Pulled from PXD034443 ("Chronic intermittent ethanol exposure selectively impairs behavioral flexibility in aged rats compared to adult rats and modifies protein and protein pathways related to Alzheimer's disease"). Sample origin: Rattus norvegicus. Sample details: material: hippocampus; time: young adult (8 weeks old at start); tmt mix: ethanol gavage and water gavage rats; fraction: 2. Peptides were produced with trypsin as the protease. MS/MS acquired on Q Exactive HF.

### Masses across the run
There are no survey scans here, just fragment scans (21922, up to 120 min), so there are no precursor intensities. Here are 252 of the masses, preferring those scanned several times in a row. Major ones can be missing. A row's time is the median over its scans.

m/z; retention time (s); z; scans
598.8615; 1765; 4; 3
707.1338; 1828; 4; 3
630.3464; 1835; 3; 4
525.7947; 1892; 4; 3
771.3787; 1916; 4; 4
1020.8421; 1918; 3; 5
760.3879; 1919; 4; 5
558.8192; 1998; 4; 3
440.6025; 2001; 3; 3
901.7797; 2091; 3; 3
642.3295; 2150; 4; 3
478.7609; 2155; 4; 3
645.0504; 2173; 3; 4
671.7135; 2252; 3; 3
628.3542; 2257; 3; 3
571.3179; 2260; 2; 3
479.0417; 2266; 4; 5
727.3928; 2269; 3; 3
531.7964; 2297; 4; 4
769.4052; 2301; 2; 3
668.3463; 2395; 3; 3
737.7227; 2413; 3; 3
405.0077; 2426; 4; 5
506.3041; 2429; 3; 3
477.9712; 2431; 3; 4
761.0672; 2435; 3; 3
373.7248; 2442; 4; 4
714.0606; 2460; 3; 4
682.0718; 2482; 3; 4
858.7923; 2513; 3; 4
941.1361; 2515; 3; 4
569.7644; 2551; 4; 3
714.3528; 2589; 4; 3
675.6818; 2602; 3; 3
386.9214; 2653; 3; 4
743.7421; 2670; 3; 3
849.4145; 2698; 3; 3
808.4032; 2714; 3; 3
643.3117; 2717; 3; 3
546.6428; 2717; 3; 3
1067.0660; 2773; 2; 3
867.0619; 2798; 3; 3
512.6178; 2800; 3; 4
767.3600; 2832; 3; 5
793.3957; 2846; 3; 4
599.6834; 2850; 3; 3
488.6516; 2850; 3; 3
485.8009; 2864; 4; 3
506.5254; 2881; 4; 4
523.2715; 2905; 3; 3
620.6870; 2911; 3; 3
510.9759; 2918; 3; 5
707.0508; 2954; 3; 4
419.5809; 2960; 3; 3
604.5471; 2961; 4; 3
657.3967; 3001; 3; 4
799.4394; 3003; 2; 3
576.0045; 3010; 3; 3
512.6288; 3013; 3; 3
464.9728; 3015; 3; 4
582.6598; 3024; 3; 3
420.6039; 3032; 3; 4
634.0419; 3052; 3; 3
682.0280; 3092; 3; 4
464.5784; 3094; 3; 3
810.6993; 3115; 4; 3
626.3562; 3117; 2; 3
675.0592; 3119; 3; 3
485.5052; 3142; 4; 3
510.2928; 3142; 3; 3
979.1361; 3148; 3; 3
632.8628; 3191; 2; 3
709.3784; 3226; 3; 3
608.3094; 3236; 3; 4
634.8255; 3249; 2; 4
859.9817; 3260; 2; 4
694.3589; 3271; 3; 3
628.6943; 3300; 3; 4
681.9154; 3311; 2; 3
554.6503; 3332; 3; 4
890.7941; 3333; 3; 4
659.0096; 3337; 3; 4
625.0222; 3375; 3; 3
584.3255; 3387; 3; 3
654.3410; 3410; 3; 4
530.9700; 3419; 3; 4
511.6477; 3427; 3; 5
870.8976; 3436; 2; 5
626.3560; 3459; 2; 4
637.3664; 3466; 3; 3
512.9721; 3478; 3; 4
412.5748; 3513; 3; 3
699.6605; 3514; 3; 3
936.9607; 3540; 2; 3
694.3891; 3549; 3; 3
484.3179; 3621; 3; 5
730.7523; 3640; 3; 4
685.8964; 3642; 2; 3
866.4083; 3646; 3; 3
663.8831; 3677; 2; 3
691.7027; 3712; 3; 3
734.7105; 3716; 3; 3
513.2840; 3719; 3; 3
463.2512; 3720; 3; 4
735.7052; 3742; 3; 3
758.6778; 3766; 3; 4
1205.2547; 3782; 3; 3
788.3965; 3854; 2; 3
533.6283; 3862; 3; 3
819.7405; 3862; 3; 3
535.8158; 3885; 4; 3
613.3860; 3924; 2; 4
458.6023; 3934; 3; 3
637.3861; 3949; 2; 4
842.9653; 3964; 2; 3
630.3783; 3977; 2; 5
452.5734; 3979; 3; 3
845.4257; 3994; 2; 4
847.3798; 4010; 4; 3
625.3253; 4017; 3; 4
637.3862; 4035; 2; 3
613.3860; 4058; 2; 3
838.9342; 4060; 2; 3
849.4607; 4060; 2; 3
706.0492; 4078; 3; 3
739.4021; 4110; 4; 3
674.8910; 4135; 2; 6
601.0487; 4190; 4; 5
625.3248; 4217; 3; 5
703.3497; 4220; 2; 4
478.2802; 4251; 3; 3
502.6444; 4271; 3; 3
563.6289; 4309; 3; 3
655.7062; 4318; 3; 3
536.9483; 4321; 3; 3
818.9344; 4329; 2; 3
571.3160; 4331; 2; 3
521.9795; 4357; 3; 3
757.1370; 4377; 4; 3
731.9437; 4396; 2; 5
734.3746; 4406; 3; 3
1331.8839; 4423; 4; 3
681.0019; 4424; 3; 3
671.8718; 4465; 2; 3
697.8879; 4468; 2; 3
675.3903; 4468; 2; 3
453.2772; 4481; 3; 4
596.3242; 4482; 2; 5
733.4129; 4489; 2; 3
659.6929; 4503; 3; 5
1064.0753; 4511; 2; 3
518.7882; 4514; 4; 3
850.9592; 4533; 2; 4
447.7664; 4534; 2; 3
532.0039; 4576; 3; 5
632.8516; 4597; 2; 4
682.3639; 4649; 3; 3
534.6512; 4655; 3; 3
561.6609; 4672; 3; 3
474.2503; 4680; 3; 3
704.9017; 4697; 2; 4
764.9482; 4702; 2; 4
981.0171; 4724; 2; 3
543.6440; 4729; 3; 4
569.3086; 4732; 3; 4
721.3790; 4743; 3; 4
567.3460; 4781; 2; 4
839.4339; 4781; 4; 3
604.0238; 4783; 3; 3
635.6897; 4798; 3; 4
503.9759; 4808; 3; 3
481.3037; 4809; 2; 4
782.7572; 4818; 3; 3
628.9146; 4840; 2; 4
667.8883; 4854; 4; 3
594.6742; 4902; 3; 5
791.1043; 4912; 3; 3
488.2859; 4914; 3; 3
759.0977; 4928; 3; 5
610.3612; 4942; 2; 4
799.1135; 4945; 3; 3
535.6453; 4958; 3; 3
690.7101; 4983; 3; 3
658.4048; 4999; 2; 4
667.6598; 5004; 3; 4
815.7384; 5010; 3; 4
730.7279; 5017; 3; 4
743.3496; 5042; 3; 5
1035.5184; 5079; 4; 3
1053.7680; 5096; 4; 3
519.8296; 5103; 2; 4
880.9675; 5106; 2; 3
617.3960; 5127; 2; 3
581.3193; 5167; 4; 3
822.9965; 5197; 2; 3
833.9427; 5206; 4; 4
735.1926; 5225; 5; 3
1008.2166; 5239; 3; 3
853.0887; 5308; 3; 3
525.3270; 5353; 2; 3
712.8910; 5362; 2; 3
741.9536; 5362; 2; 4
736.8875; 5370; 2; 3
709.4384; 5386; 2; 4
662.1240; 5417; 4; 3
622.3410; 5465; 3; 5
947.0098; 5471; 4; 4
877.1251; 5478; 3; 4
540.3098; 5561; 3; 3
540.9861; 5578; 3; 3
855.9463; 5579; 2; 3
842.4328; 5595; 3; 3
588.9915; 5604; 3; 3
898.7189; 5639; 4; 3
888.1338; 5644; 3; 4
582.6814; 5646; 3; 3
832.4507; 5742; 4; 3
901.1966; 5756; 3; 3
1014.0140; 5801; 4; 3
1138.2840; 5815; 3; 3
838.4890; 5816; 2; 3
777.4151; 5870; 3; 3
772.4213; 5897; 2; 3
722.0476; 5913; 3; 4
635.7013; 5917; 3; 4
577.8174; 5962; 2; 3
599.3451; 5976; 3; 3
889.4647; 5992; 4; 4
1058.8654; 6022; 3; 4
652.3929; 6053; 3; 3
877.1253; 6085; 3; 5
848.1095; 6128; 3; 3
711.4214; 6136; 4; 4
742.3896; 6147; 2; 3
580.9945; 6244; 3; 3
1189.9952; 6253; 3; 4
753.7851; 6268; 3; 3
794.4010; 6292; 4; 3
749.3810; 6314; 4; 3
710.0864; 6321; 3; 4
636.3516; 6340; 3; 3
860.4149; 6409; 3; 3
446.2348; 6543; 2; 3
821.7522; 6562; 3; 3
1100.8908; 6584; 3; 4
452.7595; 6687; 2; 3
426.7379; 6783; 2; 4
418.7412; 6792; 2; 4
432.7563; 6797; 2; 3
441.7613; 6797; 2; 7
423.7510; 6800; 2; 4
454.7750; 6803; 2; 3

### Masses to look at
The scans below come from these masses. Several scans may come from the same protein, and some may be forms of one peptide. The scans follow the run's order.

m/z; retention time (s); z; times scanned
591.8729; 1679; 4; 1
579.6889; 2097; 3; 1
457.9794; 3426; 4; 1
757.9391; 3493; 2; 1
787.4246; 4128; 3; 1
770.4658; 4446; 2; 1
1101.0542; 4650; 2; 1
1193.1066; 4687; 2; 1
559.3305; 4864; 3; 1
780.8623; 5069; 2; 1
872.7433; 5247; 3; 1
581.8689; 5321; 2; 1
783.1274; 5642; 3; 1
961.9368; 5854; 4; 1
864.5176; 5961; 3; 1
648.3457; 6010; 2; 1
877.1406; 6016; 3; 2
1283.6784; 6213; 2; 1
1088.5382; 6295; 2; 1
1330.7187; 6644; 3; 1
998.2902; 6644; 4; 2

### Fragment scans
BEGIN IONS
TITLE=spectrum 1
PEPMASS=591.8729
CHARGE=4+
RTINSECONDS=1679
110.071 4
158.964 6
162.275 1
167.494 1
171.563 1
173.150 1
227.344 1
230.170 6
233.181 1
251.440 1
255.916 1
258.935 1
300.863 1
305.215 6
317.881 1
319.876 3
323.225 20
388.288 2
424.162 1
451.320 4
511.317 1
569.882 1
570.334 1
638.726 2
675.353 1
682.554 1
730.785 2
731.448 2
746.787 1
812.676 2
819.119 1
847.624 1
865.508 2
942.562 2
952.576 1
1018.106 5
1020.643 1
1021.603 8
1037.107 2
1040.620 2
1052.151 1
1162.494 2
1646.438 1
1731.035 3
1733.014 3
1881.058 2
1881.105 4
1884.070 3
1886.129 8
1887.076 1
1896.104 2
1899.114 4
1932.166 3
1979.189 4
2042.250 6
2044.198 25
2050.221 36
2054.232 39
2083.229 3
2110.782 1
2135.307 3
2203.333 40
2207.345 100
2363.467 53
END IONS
Proposed sequence: not identified

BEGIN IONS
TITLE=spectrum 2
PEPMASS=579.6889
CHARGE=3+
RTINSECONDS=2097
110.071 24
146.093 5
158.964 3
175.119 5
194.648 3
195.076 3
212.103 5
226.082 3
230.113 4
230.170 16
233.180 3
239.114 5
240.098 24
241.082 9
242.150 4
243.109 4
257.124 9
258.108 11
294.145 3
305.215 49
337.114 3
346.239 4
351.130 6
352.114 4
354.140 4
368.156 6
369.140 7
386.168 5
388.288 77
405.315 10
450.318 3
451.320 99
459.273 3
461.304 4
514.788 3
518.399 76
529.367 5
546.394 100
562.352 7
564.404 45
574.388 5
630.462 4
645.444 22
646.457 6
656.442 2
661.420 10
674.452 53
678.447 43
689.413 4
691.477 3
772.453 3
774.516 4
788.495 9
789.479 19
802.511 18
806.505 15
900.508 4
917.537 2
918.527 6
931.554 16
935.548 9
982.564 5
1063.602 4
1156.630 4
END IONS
Proposed sequence: K[TMTpro]LQQEQNLK[TMTpro] 0.85; else [TMTpro]-KLQQEQNLK[TMTpro] 0.10
From: Coiled-coil domain containing 177 (Ccdc177, D4A8V2)
Ions assigned for the leading candidate: 230.113 internal QE-CO | 240.098 internal QE-H2O | 242.150 internal LQ | 243.109 internal QN | 257.124 internal QQ | 258.108 internal QE | 305.215 intact tag | 368.156 internal QQE-H2O | 386.168 internal QQE | 405.315 a1 | 451.320 y1 | 459.273 y5-H2O++ | 518.399 a2 | 529.367 b2-NH3 | 546.394 b2 | 564.404 y2 | 646.457 a3 | 656.442 b3-H2O | 661.420 y3-NH3 | 674.452 b3 | 678.447 y3 | 774.516 a4 | 788.495 y4-H2O | 789.479 y4-NH3 | 802.511 b4 | 806.505 y4 | 917.537 y5-H2O | 918.527 y5-NH3 | 931.554 b5 | 935.548 y5 | 1063.602 y6 | 1156.630 b7-NH3

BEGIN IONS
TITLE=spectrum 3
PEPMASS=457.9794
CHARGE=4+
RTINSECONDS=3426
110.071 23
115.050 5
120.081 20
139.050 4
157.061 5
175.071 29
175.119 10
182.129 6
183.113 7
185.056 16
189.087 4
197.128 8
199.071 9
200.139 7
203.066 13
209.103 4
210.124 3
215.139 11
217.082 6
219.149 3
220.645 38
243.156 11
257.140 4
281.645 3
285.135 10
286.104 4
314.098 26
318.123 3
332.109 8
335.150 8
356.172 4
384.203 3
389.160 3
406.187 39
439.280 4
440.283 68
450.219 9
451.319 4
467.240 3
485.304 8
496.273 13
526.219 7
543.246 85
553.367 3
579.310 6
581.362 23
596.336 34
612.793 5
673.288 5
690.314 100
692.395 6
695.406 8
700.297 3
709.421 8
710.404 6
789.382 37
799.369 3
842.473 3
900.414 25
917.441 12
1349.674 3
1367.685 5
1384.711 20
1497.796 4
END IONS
Proposed sequence: [TMTpro]-DSELYQVFHAC[Carbamidomethyl]R 0.99
From: Dihydropyrimidinase-related protein 5 (Dpysl5, Q9JHU0)
Ions assigned: 110.071 imm. H | 120.081 imm. F | 175.119 y1 | 189.087 internal SE-CO | 199.071 internal SE-H2O | 209.103 internal HA | 217.082 internal SE | 257.140 internal FH-CO | 285.135 internal FH | 318.123 y2-NH3 | 335.150 y2 | 356.172 internal FHA | 384.203 internal VFH | 389.160 y3-NH3 | 406.187 y3 | 526.219 y4-NH3 | 543.246 y4 | 673.288 y5-NH3 | 690.314 y5 | 789.382 y6 | 900.414 y7-NH3 | 917.441 y7

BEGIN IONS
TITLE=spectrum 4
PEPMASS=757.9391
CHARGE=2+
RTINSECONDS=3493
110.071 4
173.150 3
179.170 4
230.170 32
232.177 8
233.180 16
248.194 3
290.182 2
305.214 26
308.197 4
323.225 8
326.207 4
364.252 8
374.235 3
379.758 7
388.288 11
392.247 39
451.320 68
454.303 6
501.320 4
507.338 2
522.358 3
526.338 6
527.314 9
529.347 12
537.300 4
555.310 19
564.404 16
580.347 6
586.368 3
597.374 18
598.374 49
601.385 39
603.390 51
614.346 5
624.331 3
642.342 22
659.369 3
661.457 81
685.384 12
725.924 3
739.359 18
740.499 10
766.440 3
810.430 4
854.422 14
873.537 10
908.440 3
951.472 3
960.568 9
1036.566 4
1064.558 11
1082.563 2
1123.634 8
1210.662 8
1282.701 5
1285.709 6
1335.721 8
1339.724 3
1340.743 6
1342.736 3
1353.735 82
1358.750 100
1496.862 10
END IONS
Proposed sequence: [TMTpro]-SYSDPPLK[TMTpro] 0.99
From: Heterogeneous nuclear ribonucleoprotein F (Hnrnpf, Q794E4)
Ions assigned: 305.214 intact tag | 308.197 internal PPL | 364.252 a1 | 379.758 y4++ | 392.247 b1 | 451.320 y1 | 527.314 a2 | 537.300 b2-H2O | 555.310 b2 | 564.404 y2 | 614.346 a3 | 624.331 b3-H2O | 642.342 b3 | 661.457 y3 | 739.359 b4-H2O | 740.499 y4-H2O | 854.422 b5 | 873.537 y5 | 951.472 b6 | 960.568 y6 | 1036.566 a7 | 1064.558 b7 | 1123.634 y7

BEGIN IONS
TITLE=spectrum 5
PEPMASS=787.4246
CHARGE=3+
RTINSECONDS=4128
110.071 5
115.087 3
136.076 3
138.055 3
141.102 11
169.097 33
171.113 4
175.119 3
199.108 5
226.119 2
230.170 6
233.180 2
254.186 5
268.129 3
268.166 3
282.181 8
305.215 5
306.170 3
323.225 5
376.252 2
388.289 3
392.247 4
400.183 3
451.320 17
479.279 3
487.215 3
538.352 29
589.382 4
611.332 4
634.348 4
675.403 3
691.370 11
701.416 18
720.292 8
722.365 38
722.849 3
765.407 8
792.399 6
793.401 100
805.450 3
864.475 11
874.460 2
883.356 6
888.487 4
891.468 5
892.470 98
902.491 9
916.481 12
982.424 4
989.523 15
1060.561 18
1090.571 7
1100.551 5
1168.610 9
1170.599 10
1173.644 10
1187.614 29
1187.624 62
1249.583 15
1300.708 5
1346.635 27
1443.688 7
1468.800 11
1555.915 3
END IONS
Proposed sequence: [TMTpro]-SSDQAVPAIPTSNSYSK[TMTpro] 0.99
From: Serine/threonine-protein kinase MARK2 (Mark2, O08679)
Ions assigned: 136.076 imm. Y | 141.102 internal PA-CO | 169.097 internal PA | 171.113 internal AV | 199.108 internal PT | 268.166 internal AVP | 282.181 internal PAI | 305.215 intact tag | 392.247 b1 | 400.183 internal PTSN | 451.320 y1 | 479.279 b2 | 487.215 internal PTSNS | 538.352 y2 | 701.416 y3 | 722.365 b4 | 765.407 a5 | 793.401 b5 | 864.475 a6 | 874.460 b6-H2O | 892.470 b6 | 902.491 y5 | 989.523 b7 | 1060.561 b8 | 1090.571 y7 | 1170.599 y8-NH3 | 1173.644 b9 | 1187.624 y8 | 1300.708 y9 | 1468.800 y11

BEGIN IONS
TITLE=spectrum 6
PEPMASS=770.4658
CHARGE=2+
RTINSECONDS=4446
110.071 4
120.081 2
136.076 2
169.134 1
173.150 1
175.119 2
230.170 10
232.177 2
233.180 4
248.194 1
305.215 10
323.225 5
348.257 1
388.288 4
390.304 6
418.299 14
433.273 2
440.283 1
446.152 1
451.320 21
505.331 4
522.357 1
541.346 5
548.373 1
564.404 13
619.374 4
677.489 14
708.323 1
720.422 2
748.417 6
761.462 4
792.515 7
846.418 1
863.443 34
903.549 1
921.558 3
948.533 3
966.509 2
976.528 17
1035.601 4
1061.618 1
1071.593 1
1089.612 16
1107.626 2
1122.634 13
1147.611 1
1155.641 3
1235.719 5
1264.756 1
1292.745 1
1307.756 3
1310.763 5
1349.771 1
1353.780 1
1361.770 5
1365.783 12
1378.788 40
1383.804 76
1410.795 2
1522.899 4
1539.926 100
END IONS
Proposed sequence: [TMTpro]-LSNEDILK[TMTpro] 0.99
From: Dedicator of cytokinesis 11 (Dock11, A0A0G2JV16)
Ions assigned: 305.215 intact tag | 390.304 a1 | 418.299 b1 | 446.152 internal SNED | 451.320 y1 | 505.331 b2 | 564.404 y2 | 619.374 b3 | 677.489 y3 | 720.422 a4 | 748.417 b4 | 761.462 prec-H2O++ | 792.515 y4 | 846.418 b5-NH3 | 863.443 b5 | 903.549 y5-H2O | 921.558 y5 | 948.533 a6 | 976.528 b6 | 1035.601 y6 | 1061.618 a7 | 1071.593 b7-H2O | 1089.612 b7 | 1122.634 y7 | 1539.926 prec

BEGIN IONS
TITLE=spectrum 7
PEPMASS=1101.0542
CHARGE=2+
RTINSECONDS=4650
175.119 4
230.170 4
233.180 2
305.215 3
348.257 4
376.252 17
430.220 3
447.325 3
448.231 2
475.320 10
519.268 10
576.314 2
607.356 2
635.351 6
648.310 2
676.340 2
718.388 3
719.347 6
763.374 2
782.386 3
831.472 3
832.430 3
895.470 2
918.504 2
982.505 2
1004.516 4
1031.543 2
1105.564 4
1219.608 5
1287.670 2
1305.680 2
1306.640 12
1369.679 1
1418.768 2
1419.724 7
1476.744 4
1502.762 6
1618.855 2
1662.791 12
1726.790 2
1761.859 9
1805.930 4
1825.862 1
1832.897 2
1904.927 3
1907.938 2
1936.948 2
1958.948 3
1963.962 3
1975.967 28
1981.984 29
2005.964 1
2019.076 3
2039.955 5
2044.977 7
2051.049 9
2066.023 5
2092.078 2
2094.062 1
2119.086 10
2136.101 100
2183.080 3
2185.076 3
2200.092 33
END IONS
Proposed sequence: [TMTpro]-AVC[Carbamidomethyl]M[Oxidation]LSNTTAIAEAW[Oxidation]AR 0.75; else something unlisted 0.25
From: Tubulin alpha-1A chain (Tuba1a, P68370) (or a close relative), if the peptide is right
Ions assigned: 175.119 y1 | 305.215 intact tag | 348.257 a1 | 376.252 b1 | 430.220 y3-H2O | 447.325 a2 | 448.231 y3 | 475.320 b2 | 519.268 y4 | 607.356 a3 | 635.351 b3 | 648.310 y5 | 718.388 b4-CH4SO | 719.347 y6 | 782.386 b4 | 831.472 b5-CH4SO | 832.430 y7 | 895.470 b5 | 918.504 b6-CH4SO | 982.505 b6 | 1004.516 y9 | 1105.564 y10 | 1219.608 y11 | 1305.680 b10-CH4SO | 1306.640 y12 | 1369.679 b10 | 1418.768 b11-CH4SO | 1419.724 y13 | 1502.762 y14-CH4SO | 1662.791 y15-CH4SO | 1726.790 y15 | 1761.859 y16-CH4SO | 1825.862 y16

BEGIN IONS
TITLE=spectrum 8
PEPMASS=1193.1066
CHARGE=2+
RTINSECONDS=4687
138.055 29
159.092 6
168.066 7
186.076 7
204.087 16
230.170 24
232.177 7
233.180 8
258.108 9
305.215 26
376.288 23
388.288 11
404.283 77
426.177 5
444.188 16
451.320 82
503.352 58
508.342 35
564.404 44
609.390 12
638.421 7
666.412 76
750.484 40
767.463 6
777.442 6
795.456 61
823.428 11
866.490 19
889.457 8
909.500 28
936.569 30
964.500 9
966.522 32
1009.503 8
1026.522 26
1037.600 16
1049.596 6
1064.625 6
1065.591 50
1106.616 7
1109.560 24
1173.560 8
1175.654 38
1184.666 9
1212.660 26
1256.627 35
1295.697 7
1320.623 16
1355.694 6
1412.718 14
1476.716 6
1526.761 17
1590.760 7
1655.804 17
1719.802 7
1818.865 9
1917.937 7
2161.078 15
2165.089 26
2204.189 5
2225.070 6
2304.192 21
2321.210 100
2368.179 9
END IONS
Proposed sequence: [TMTpro]-VVYENGVFM[Oxidation]C[Carbamidomethyl]AEGTGK[TMTpro] 0.99
From: Dihydropyrimidinase-related protein 5 (Dpysl5, Q9JHU0)
Ions assigned: 258.108 internal AEG | 305.215 intact tag | 376.288 a1 | 404.283 b1 | 451.320 y1 | 503.352 b2 | 508.342 y2 | 609.390 y3 | 638.421 a3 | 666.412 b3 | 767.463 a4 | 777.442 b4-H2O | 795.456 b4 | 866.490 y6 | 909.500 b5 | 966.522 b6 | 1009.503 y7-NH3 | 1026.522 y7 | 1037.600 a7 | 1065.591 b7 | 1109.560 y8-CH4SO | 1173.560 y8 | 1184.666 a8 | 1212.660 b8 | 1256.627 y9-CH4SO | 1295.697 b9-CH4SO | 1320.623 y9 | 1355.694 y10-CH4SO | 1412.718 y11-CH4SO | 1476.716 y11 | 1526.761 y12-CH4SO | 1590.760 b11 | 1655.804 y13-CH4SO | 1719.802 b12 | 1818.865 y14-CH4SO | 1917.937 y15-CH4SO

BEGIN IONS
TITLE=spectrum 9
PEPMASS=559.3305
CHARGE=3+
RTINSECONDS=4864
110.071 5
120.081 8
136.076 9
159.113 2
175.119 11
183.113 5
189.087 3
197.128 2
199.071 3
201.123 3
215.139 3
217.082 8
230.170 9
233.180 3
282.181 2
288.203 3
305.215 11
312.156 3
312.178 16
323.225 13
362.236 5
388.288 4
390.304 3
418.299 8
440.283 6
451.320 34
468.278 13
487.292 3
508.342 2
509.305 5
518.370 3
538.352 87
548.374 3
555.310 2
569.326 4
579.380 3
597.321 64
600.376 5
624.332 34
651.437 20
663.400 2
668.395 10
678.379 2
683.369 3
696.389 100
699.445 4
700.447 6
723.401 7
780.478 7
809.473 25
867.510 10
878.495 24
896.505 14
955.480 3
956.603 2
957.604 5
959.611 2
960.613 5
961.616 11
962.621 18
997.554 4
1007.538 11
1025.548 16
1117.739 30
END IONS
Proposed sequence: [TMTpro]-YEVISEISK[TMTpro] 0.99
From: Dedicator of cytokinesis 11 (Dock11, A0A0G2JV16)
Ions assigned: 136.076 imm. Y | 183.113 internal IS-H2O | 189.087 internal SE-CO | 199.071 internal SE-H2O | 201.123 internal IS | 217.082 internal SE | 305.215 intact tag | 440.283 a1 | 451.320 y1 | 468.278 b1 | 538.352 y2 | 569.326 a2 | 597.321 b2 | 651.437 y3 | 668.395 a3 | 678.379 b3-H2O | 696.389 b3 | 780.478 y4 | 809.473 b4 | 867.510 y5 | 878.495 b5-H2O | 896.505 b5 | 997.554 a6 | 1007.538 b6-H2O | 1025.548 b6

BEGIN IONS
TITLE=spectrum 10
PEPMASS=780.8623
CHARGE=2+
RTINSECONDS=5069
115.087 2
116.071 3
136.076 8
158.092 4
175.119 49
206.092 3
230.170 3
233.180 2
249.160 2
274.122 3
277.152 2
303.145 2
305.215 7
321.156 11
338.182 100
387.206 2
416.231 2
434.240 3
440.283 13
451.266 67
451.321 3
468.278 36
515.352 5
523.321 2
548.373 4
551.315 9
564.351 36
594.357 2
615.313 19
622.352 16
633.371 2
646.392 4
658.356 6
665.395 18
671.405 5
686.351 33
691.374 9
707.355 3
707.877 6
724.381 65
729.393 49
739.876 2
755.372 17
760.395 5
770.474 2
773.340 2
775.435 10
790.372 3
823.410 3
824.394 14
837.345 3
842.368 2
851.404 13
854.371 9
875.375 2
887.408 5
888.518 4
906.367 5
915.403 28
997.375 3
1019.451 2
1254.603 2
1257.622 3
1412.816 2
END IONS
Proposed sequence: [TMTpro]-YM[Oxidation]AC[Trioxidation]C[Carbamidomethyl]LLYR 0.90
From: Tubulin alpha-1A chain (Tuba1a, P68370) (or a close relative)
Ions assigned: 136.076 imm. Y | 158.092 y1-NH3 | 175.119 y1 | 249.160 internal LY-CO | 274.122 internal C[Carbamidomethyl]L | 277.152 internal LY | 305.215 intact tag | 321.156 y2-NH3 | 338.182 y2 | 387.206 internal C[Carbamidomethyl]LL | 434.240 y3-NH3 | 440.283 a1 | 451.266 y3 | 468.278 b1 | 551.315 b2-CH4SO | 564.351 y4 | 615.313 b2 | 622.352 b3-CH4SO | 658.356 a3 | 686.351 b3 | 707.355 y5-NH3 | 724.381 y5 | 837.345 b4 | 875.375 y6 | 997.375 b5

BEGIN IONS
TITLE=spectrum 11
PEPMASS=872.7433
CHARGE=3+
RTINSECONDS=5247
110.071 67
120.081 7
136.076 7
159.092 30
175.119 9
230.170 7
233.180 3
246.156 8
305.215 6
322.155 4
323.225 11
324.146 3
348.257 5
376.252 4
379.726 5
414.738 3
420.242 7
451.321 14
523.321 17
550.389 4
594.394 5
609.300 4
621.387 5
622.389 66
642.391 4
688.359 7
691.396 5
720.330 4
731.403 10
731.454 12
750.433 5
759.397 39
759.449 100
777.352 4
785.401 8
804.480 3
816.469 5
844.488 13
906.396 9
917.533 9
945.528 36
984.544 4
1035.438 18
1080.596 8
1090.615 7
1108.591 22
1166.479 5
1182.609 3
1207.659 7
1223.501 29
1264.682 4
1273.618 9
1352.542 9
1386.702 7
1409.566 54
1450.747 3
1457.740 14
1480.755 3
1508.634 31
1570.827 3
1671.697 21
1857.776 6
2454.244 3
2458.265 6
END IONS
Proposed sequence: [TMTpro]-AFVHWYVGEGMEEGE[Dehydrated]FSEAR 0.75; else [TMTpro]-AFVHWYVGEGMEEGEFS[Dehydrated]EAR 0.10; else something unlisted 0.15
From: Tubulin alpha-1A chain (Tuba1a, P68370) (or a close relative)
Ions assigned for the leading candidate: 110.071 imm. H | 120.081 imm. F | 136.076 imm. Y | 159.092 imm. W | 175.119 y1 | 246.156 y2 | 305.215 intact tag | 324.146 internal HW | 348.257 a1 | 376.252 b1 | 523.321 b2 | 594.394 a3 | 609.300 y5 | 622.389 b3 | 688.359 b9-H2O++ | 720.330 y6 | 731.454 a4 | 759.449 b4 | 777.352 y7 | 906.396 y8 | 917.533 a5 | 945.528 b5 | 1035.438 y9 | 1080.596 a6 | 1108.591 b6 | 1166.479 y10 | 1207.659 b7 | 1223.501 y11 | 1264.682 b8 | 1352.542 y12 | 1409.566 y13 | 1450.747 b10 | 1508.634 y14 | 1671.697 y15 | 1857.776 y16

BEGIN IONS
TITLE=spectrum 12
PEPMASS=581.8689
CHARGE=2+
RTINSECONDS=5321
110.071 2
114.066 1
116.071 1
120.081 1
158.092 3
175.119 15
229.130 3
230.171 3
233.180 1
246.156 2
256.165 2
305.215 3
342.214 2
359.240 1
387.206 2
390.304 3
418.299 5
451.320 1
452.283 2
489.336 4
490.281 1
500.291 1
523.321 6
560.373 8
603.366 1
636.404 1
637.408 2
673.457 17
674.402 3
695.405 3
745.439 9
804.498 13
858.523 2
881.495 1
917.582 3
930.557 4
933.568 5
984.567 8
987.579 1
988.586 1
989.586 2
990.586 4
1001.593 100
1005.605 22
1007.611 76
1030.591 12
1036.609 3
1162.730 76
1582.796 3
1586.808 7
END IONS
Proposed sequence: [TMTpro]-IAALMLAR 0.99
From: Coiled-coil domain containing 177 (Ccdc177, D4A8V2)
Ions assigned: 158.092 y1-NH3 | 175.119 y1 | 229.130 y2-NH3 | 246.156 y2 | 256.165 internal AAL | 305.215 intact tag | 342.214 y3-NH3 | 359.240 y3 | 387.206 internal AALM | 390.304 a1 | 418.299 b1 | 489.336 b2 | 490.281 y4 | 560.373 b3 | 603.366 y5 | 673.457 b4 | 674.402 y6 | 745.439 y7 | 804.498 b5 | 917.582 b6 | 1162.730 prec

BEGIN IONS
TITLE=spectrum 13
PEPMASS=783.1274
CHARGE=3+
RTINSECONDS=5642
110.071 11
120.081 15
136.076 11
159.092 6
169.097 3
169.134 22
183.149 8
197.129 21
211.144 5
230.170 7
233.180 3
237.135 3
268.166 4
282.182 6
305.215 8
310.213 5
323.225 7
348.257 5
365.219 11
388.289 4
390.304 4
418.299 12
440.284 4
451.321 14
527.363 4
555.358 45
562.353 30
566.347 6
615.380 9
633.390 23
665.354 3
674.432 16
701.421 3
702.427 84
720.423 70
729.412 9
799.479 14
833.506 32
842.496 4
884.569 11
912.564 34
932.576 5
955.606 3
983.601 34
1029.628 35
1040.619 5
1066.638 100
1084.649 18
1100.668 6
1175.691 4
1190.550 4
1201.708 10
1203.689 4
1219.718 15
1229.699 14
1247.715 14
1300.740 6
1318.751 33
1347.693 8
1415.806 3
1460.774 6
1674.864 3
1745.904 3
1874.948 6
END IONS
Proposed sequence: [TMTpro]-IHFPLATYAPVISAE[Dehydrated]K[TMTpro] 0.90
From: Tubulin alpha-1A chain (Tuba1a, P68370) (or a close relative)
Ions assigned: 110.071 imm. H | 120.081 imm. F | 136.076 imm. Y | 169.097 internal AP | 169.134 internal PV-CO | 183.149 internal PL-CO | 197.129 internal PV | 211.144 internal PL | 268.166 internal APV | 282.182 internal PLA | 305.215 intact tag | 310.213 internal PVI | 390.304 a1 | 418.299 b1 | 451.321 y1 | 527.363 a2 | 555.358 b2 | 562.353 y2 | 615.380 y3-H2O | 633.390 y3 | 674.432 a3 | 702.427 b3 | 720.423 y4 | 799.479 b4 | 833.506 y5 | 884.569 a5 | 912.564 b5 | 932.576 y6 | 955.606 a6 | 983.601 b6 | 1029.628 y7 | 1066.638 b7-H2O | 1084.649 b7 | 1100.668 y8 | 1219.718 a8 | 1229.699 b8-H2O | 1247.715 b8 | 1300.740 b9-H2O | 1318.751 b9 | 1415.806 b10

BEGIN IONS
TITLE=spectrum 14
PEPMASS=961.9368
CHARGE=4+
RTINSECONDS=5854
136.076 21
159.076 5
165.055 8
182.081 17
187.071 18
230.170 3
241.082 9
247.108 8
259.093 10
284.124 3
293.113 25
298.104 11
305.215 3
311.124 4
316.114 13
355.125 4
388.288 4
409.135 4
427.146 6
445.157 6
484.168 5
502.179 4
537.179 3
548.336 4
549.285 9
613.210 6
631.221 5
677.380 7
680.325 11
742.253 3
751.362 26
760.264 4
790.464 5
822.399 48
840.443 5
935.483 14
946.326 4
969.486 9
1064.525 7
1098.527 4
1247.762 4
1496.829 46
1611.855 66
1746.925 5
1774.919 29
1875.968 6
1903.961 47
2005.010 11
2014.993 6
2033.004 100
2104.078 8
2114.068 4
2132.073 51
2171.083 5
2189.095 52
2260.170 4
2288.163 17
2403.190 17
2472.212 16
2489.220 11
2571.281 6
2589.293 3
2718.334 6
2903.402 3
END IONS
Proposed sequence: [TMTpro]-EDMAALEK[TMTpro]DYEEVGVDSVEGEGEEEGEEY 0.99
From: Tubulin alpha-1A chain (Tuba1a, P68370) (or a close relative)
Ions assigned: 136.076 imm. Y | 159.076 internal EG-CO | 182.081 y1 | 187.071 internal EG | 241.082 internal EE-H2O | 259.093 internal EE | 293.113 y2-H2O | 298.104 internal EGE-H2O | 305.215 intact tag | 311.124 y2 | 316.114 internal EGE | 445.157 internal EGEE | 537.179 internal DYEE | 548.336 internal K[TMTpro]D | 549.285 b2 | 677.380 internal EK[TMTpro]D | 680.325 b3 | 751.362 b4 | 790.464 internal LEK[TMTpro]D | 822.399 b5 | 840.443 internal EK[TMTpro]DY | 935.483 b6 | 1064.525 b7 | 1496.829 b8 | 1611.855 b9 | 1746.925 a10 | 1774.919 b10 | 1875.968 a11 | 1903.961 b11 | 2005.010 a12 | 2014.993 b12-H2O | 2033.004 b12 | 2104.078 a13 | 2114.068 b13-H2O | 2132.073 b13 | 2171.083 b14-H2O | 2189.095 b14 | 2260.170 a15 | 2288.163 b15 | 2403.190 b16 | 2472.212 b17-H2O | 2571.281 b18-H2O | 2589.293 b18 | 2718.334 b19

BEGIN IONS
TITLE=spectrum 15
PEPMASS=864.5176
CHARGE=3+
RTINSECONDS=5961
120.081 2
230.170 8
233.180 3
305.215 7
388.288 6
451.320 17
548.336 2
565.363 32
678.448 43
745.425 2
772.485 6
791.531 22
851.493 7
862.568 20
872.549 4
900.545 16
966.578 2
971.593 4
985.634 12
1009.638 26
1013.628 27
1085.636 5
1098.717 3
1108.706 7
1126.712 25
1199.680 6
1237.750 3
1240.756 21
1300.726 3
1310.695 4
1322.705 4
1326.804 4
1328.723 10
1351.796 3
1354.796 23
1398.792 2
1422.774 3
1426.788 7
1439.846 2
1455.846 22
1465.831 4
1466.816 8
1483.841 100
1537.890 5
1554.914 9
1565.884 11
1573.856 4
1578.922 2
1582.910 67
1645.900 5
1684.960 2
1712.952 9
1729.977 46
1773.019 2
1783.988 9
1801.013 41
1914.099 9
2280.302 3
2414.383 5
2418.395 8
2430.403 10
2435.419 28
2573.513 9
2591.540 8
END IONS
Proposed sequence: not identified

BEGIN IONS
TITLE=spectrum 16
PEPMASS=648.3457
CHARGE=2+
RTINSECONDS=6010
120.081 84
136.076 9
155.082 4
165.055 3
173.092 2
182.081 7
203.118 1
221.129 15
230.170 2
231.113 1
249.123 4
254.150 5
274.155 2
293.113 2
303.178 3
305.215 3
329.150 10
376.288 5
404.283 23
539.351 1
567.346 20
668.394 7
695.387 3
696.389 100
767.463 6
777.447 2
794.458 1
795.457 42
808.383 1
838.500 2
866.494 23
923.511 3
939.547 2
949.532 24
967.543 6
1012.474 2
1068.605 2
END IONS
Proposed sequence: [TMTpro]-VYEVATFY 0.99
From: NADH dehydrogenase [ubiquinone] flavoprotein 2, mitochondrial (Ndufv2, P19234)
Ions assigned: 120.081 imm. F | 136.076 imm. Y | 155.082 internal AT-H2O | 173.092 internal AT | 182.081 y1 | 221.129 internal TF-CO | 231.113 internal TF-H2O | 249.123 internal TF | 293.113 internal YE | 305.215 intact tag | 329.150 y2 | 376.288 a1 | 404.283 b1 | 539.351 a2 | 567.346 b2 | 668.394 a3 | 696.389 b3 | 767.463 a4 | 777.447 b4-H2O | 795.457 b4 | 838.500 a5 | 866.494 b5 | 939.547 a6 | 949.532 b6-H2O | 967.543 b6

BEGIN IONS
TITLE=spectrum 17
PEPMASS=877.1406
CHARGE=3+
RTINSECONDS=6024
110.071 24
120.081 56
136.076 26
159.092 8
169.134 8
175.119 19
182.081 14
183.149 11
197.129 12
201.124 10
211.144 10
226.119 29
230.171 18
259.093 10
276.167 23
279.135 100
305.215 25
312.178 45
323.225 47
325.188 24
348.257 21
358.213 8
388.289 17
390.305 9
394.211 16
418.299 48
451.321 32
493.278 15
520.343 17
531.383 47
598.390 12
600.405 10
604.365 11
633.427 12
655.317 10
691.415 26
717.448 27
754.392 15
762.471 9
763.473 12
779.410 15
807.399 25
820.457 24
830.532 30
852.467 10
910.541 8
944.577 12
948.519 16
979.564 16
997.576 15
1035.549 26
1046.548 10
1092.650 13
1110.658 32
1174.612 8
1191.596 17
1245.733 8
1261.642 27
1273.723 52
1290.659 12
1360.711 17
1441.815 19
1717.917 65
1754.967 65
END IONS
Proposed sequence: no reliable match

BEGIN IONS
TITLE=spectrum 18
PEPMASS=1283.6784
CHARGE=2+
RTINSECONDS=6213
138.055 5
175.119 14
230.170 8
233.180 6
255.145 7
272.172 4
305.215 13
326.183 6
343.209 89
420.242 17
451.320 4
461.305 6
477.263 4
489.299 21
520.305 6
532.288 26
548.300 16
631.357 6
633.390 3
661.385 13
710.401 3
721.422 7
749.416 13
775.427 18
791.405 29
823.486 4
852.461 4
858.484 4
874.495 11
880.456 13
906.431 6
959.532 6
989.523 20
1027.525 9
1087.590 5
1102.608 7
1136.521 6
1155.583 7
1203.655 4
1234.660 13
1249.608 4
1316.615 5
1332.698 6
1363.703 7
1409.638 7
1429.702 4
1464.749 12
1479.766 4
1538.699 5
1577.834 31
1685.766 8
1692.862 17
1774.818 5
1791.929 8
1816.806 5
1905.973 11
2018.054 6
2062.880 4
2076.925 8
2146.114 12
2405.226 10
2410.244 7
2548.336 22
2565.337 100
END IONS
Proposed sequence: [TMTpro]-DGALNVDLTEFQTNLVPYPR 0.99
From: Tubulin alpha-1A chain (Tuba1a, P68370) (or a close relative)
Ions assigned: 175.119 y1 | 255.145 y2-NH3 | 272.172 y2 | 305.215 intact tag | 420.242 b1 | 477.263 b2 | 520.305 a3 | 532.288 y4 | 548.300 b3 | 631.357 y5 | 633.390 a4 | 661.385 b4 | 775.427 b5 | 858.484 y7 | 874.495 b6 | 959.532 y8 | 989.523 b7 | 1087.590 y9 | 1102.608 b8 | 1203.655 b9 | 1234.660 y10 | 1332.698 b10 | 1363.703 y11 | 1464.749 y12 | 1479.766 b11 | 1577.834 y13 | 1692.862 y14 | 1791.929 y15 | 1905.973 y16 | 2018.054 b16-NH3

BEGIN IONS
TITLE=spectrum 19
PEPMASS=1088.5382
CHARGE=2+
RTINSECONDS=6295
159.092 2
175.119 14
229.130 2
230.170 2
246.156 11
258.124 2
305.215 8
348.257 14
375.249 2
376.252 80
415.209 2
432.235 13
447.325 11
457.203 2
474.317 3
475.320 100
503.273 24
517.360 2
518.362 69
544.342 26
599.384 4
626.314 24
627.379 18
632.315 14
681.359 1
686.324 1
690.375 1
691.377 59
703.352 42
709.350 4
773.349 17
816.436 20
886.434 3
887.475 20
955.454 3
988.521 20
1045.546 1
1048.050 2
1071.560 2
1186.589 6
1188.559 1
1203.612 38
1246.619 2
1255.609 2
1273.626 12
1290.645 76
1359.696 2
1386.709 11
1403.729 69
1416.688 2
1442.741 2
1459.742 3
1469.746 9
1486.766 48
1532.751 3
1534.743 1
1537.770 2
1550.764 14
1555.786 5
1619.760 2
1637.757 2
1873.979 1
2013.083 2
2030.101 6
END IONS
Proposed sequence: [TMTpro]-AVC[Trioxidation]M[Oxidation]LSNTTAIAEAWAR 0.90
From: Tubulin alpha-1A chain (Tuba1a, P68370) (or a close relative)
Ions assigned: 159.092 imm. W | 175.119 y1 | 229.130 y2-NH3 | 246.156 y2 | 258.124 internal AW | 305.215 intact tag | 348.257 a1 | 376.252 b1 | 415.209 y3-NH3 | 432.235 y3 | 447.325 a2 | 475.320 b2 | 503.273 y4 | 626.314 b3 | 632.315 y5 | 686.324 y6-NH3 | 703.352 y6 | 709.350 b4-CH4SO | 773.349 b4 | 816.436 y7 | 886.434 b5 | 887.475 y8 | 955.454 b6-H2O | 988.521 y9 | 1071.560 y10-H2O | 1186.589 y11-NH3 | 1188.559 b8 | 1203.612 y11 | 1273.626 y12-NH3 | 1290.645 y12 | 1386.709 y13-NH3 | 1403.729 y13 | 1486.766 y14-CH4SO | 1532.751 y14-H2O | 1550.764 y14 | 1637.757 y15-CH4SO

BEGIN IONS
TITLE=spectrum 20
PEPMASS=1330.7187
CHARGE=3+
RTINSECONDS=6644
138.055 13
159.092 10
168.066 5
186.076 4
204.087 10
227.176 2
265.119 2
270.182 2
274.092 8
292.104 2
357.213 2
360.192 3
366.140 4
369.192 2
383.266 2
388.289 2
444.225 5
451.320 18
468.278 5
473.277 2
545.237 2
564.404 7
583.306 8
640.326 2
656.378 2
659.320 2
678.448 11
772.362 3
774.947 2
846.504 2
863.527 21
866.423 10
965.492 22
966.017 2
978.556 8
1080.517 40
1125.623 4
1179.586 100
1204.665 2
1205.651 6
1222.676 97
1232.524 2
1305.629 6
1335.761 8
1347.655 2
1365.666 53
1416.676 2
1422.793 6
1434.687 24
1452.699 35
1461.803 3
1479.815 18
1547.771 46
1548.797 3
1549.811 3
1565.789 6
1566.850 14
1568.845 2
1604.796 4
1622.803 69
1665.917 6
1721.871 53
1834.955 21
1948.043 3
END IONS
Proposed sequence: [TMTpro]-YDGPEVDVWSLGVILYTLVSGSLPFDGQNLK[TMTpro] 0.99
From: Serine/threonine-protein kinase MARK2 (Mark2, O08679) (or a close relative)
Ions assigned: 159.092 imm. W | 227.176 internal IL | 265.119 internal YT | 270.182 internal LGV | 357.213 internal SLGV | 383.266 internal LGVI | 444.225 internal WSLG | 451.320 y1 | 468.278 b1 | 545.237 internal PFDGQ | 564.404 y2 | 583.306 b2 | 640.326 b3 | 678.448 y3 | 846.504 y5-NH3 | 863.527 y5 | 866.423 b5 | 965.492 b6 | 978.556 y6 | 1080.517 b7 | 1125.623 y7 | 1179.586 b8 | 1204.665 y8-H2O | 1205.651 y8-NH3 | 1222.676 y8 | 1335.761 y9 | 1347.655 b9-H2O | 1365.666 b9 | 1422.793 y10 | 1434.687 b10-H2O | 1452.699 b10 | 1461.803 y11-H2O | 1479.815 y11 | 1547.771 b11-H2O | 1549.811 y12-NH3 | 1565.789 b11 | 1566.850 y12 | 1604.796 b12-H2O | 1622.803 b12 | 1665.917 y13 | 1721.871 b13 | 1834.955 b14 | 1948.043 b15

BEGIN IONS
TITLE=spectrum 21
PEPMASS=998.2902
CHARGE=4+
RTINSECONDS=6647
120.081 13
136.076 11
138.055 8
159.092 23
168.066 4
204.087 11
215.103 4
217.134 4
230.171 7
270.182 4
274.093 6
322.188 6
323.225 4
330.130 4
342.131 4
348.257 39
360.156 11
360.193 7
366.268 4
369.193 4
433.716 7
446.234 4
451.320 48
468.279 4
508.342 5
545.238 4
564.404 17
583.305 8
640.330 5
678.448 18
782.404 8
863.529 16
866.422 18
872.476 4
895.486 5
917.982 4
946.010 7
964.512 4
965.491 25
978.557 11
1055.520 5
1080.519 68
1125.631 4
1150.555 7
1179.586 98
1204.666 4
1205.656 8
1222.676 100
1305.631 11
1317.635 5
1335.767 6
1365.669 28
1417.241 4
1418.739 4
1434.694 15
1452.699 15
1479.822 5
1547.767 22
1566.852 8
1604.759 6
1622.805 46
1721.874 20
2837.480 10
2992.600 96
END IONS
Same neutral mass as scan 20, in a different charge state and at about the same time. Shared peaks include scan 20's y3, y5, y6, y7, y8, y9, y11 and y12.
Proposed sequence: [TMTpro]-YDGPEVDVWSLGVILYTLVSGSLPFDGQNLK[TMTpro] 0.99
From: Serine/threonine-protein kinase MARK2 (Mark2, O08679) (or a close relative)
Ions assigned: 120.081 imm. F | 136.076 imm. Y | 159.092 imm. W | 215.103 internal VD | 270.182 internal LGV | 360.156 internal PFD | 451.320 y1 | 468.279 b1 | 545.238 internal PFDGQ | 564.404 y2 | 583.305 b2 | 640.330 b3 | 678.448 y3 | 863.529 y5 | 866.422 b5 | 965.491 b6 | 978.557 y6 | 1080.519 b7 | 1125.631 y7 | 1179.586 b8 | 1204.666 y8-H2O | 1205.656 y8-NH3 | 1222.676 y8 | 1335.767 y9 | 1365.669 b9 | 1434.694 b10-H2O | 1452.699 b10 | 1479.822 y11 | 1547.767 b11-H2O | 1566.852 y12 | 1622.805 b12 | 1721.874 b13

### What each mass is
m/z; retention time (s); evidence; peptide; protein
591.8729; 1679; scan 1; unassigned; -
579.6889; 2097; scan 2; K[TMTpro]LQQEQNLK[TMTpro] (site uncertain); Ccdc177
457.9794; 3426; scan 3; [TMTpro]-DSELYQVFHAC[Carbamidomethyl]R; Dpysl5
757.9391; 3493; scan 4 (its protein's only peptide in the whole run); [TMTpro]-SYSDPPLK[TMTpro]; Hnrnpf (rests on one peptide)
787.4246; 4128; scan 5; [TMTpro]-SSDQAVPAIPTSNSYSK[TMTpro]; Mark2
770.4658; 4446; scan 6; [TMTpro]-LSNEDILK[TMTpro]; Dock11
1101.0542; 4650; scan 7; [TMTpro]-AVC[Carbamidomethyl]M[Oxidation]LSNTTAIAEAW[Oxidation]AR (uncertain); Tuba1a (or a close relative), if the peptide is right
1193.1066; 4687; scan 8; [TMTpro]-VVYENGVFM[Oxidation]C[Carbamidomethyl]AEGTGK[TMTpro]; Dpysl5
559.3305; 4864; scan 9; [TMTpro]-YEVISEISK[TMTpro]; Dock11
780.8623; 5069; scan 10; [TMTpro]-YM[Oxidation]AC[Trioxidation]C[Carbamidomethyl]LLYR; Tuba1a (or a close relative)
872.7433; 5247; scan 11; [TMTpro]-AFVHWYVGEGMEEGE[Dehydrated]FSEAR (site uncertain); Tuba1a (or a close relative)
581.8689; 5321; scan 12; [TMTpro]-IAALMLAR; Ccdc177
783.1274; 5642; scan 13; [TMTpro]-IHFPLATYAPVISAE[Dehydrated]K[TMTpro]; Tuba1a (or a close relative)
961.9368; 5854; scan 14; [TMTpro]-EDMAALEK[TMTpro]DYEEVGVDSVEGEGEEEGEEY; Tuba1a (or a close relative)
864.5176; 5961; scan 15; unassigned; -
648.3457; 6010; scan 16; [TMTpro]-VYEVATFY; Ndufv2
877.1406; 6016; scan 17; unassigned; -
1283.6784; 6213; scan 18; [TMTpro]-DGALNVDLTEFQTNLVPYPR; Tuba1a (or a close relative)
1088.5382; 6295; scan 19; [TMTpro]-AVC[Trioxidation]M[Oxidation]LSNTTAIAEAWAR; Tuba1a (or a close relative)
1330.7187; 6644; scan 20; [TMTpro]-YDGPEVDVWSLGVILYTLVSGSLPFDGQNLK[TMTpro]; Mark2 (or a close relative)
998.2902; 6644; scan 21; [TMTpro]-YDGPEVDVWSLGVILYTLVSGSLPFDGQNLK[TMTpro]; Mark2 (or a close relative)

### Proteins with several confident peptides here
- Scans 2 and 12: 2 peptides of Coiled-coil domain containing 177 (Ccdc177, D4A8V2). These scans cover residues 336-343 and 449-457 of its 702 residues.
- Scans 3 and 8: 2 peptides of Dihydropyrimidinase-related protein 5 (Dpysl5, Q9JHU0). These scans cover residues 171-182 and 445-460 of its 564 residues.
- Scans 5, 20 and 21: 2 peptides of Serine/threonine-protein kinase MARK2 (Mark2, O08679). These scans cover residues 226-256 and 408-424 of its 722 residues. 1 of the peptides could also come from a close relative.
- Scans 6 and 9: 2 peptides of Dedicator of cytokinesis 11 (Dock11, A0A0G2JV16). These scans cover residues 559-566 and 1725-1733 of its 2086 residues.
- Scans 10, 11, 13, 14, 18 and 19: 6 peptides of Tubulin alpha-1A chain (Tuba1a, P68370). These scans cover residues 245-280, 312-320, 374-390 and 403-451 of its 451 residues. Each could also come from a close relative. Scan 7 may belong here too.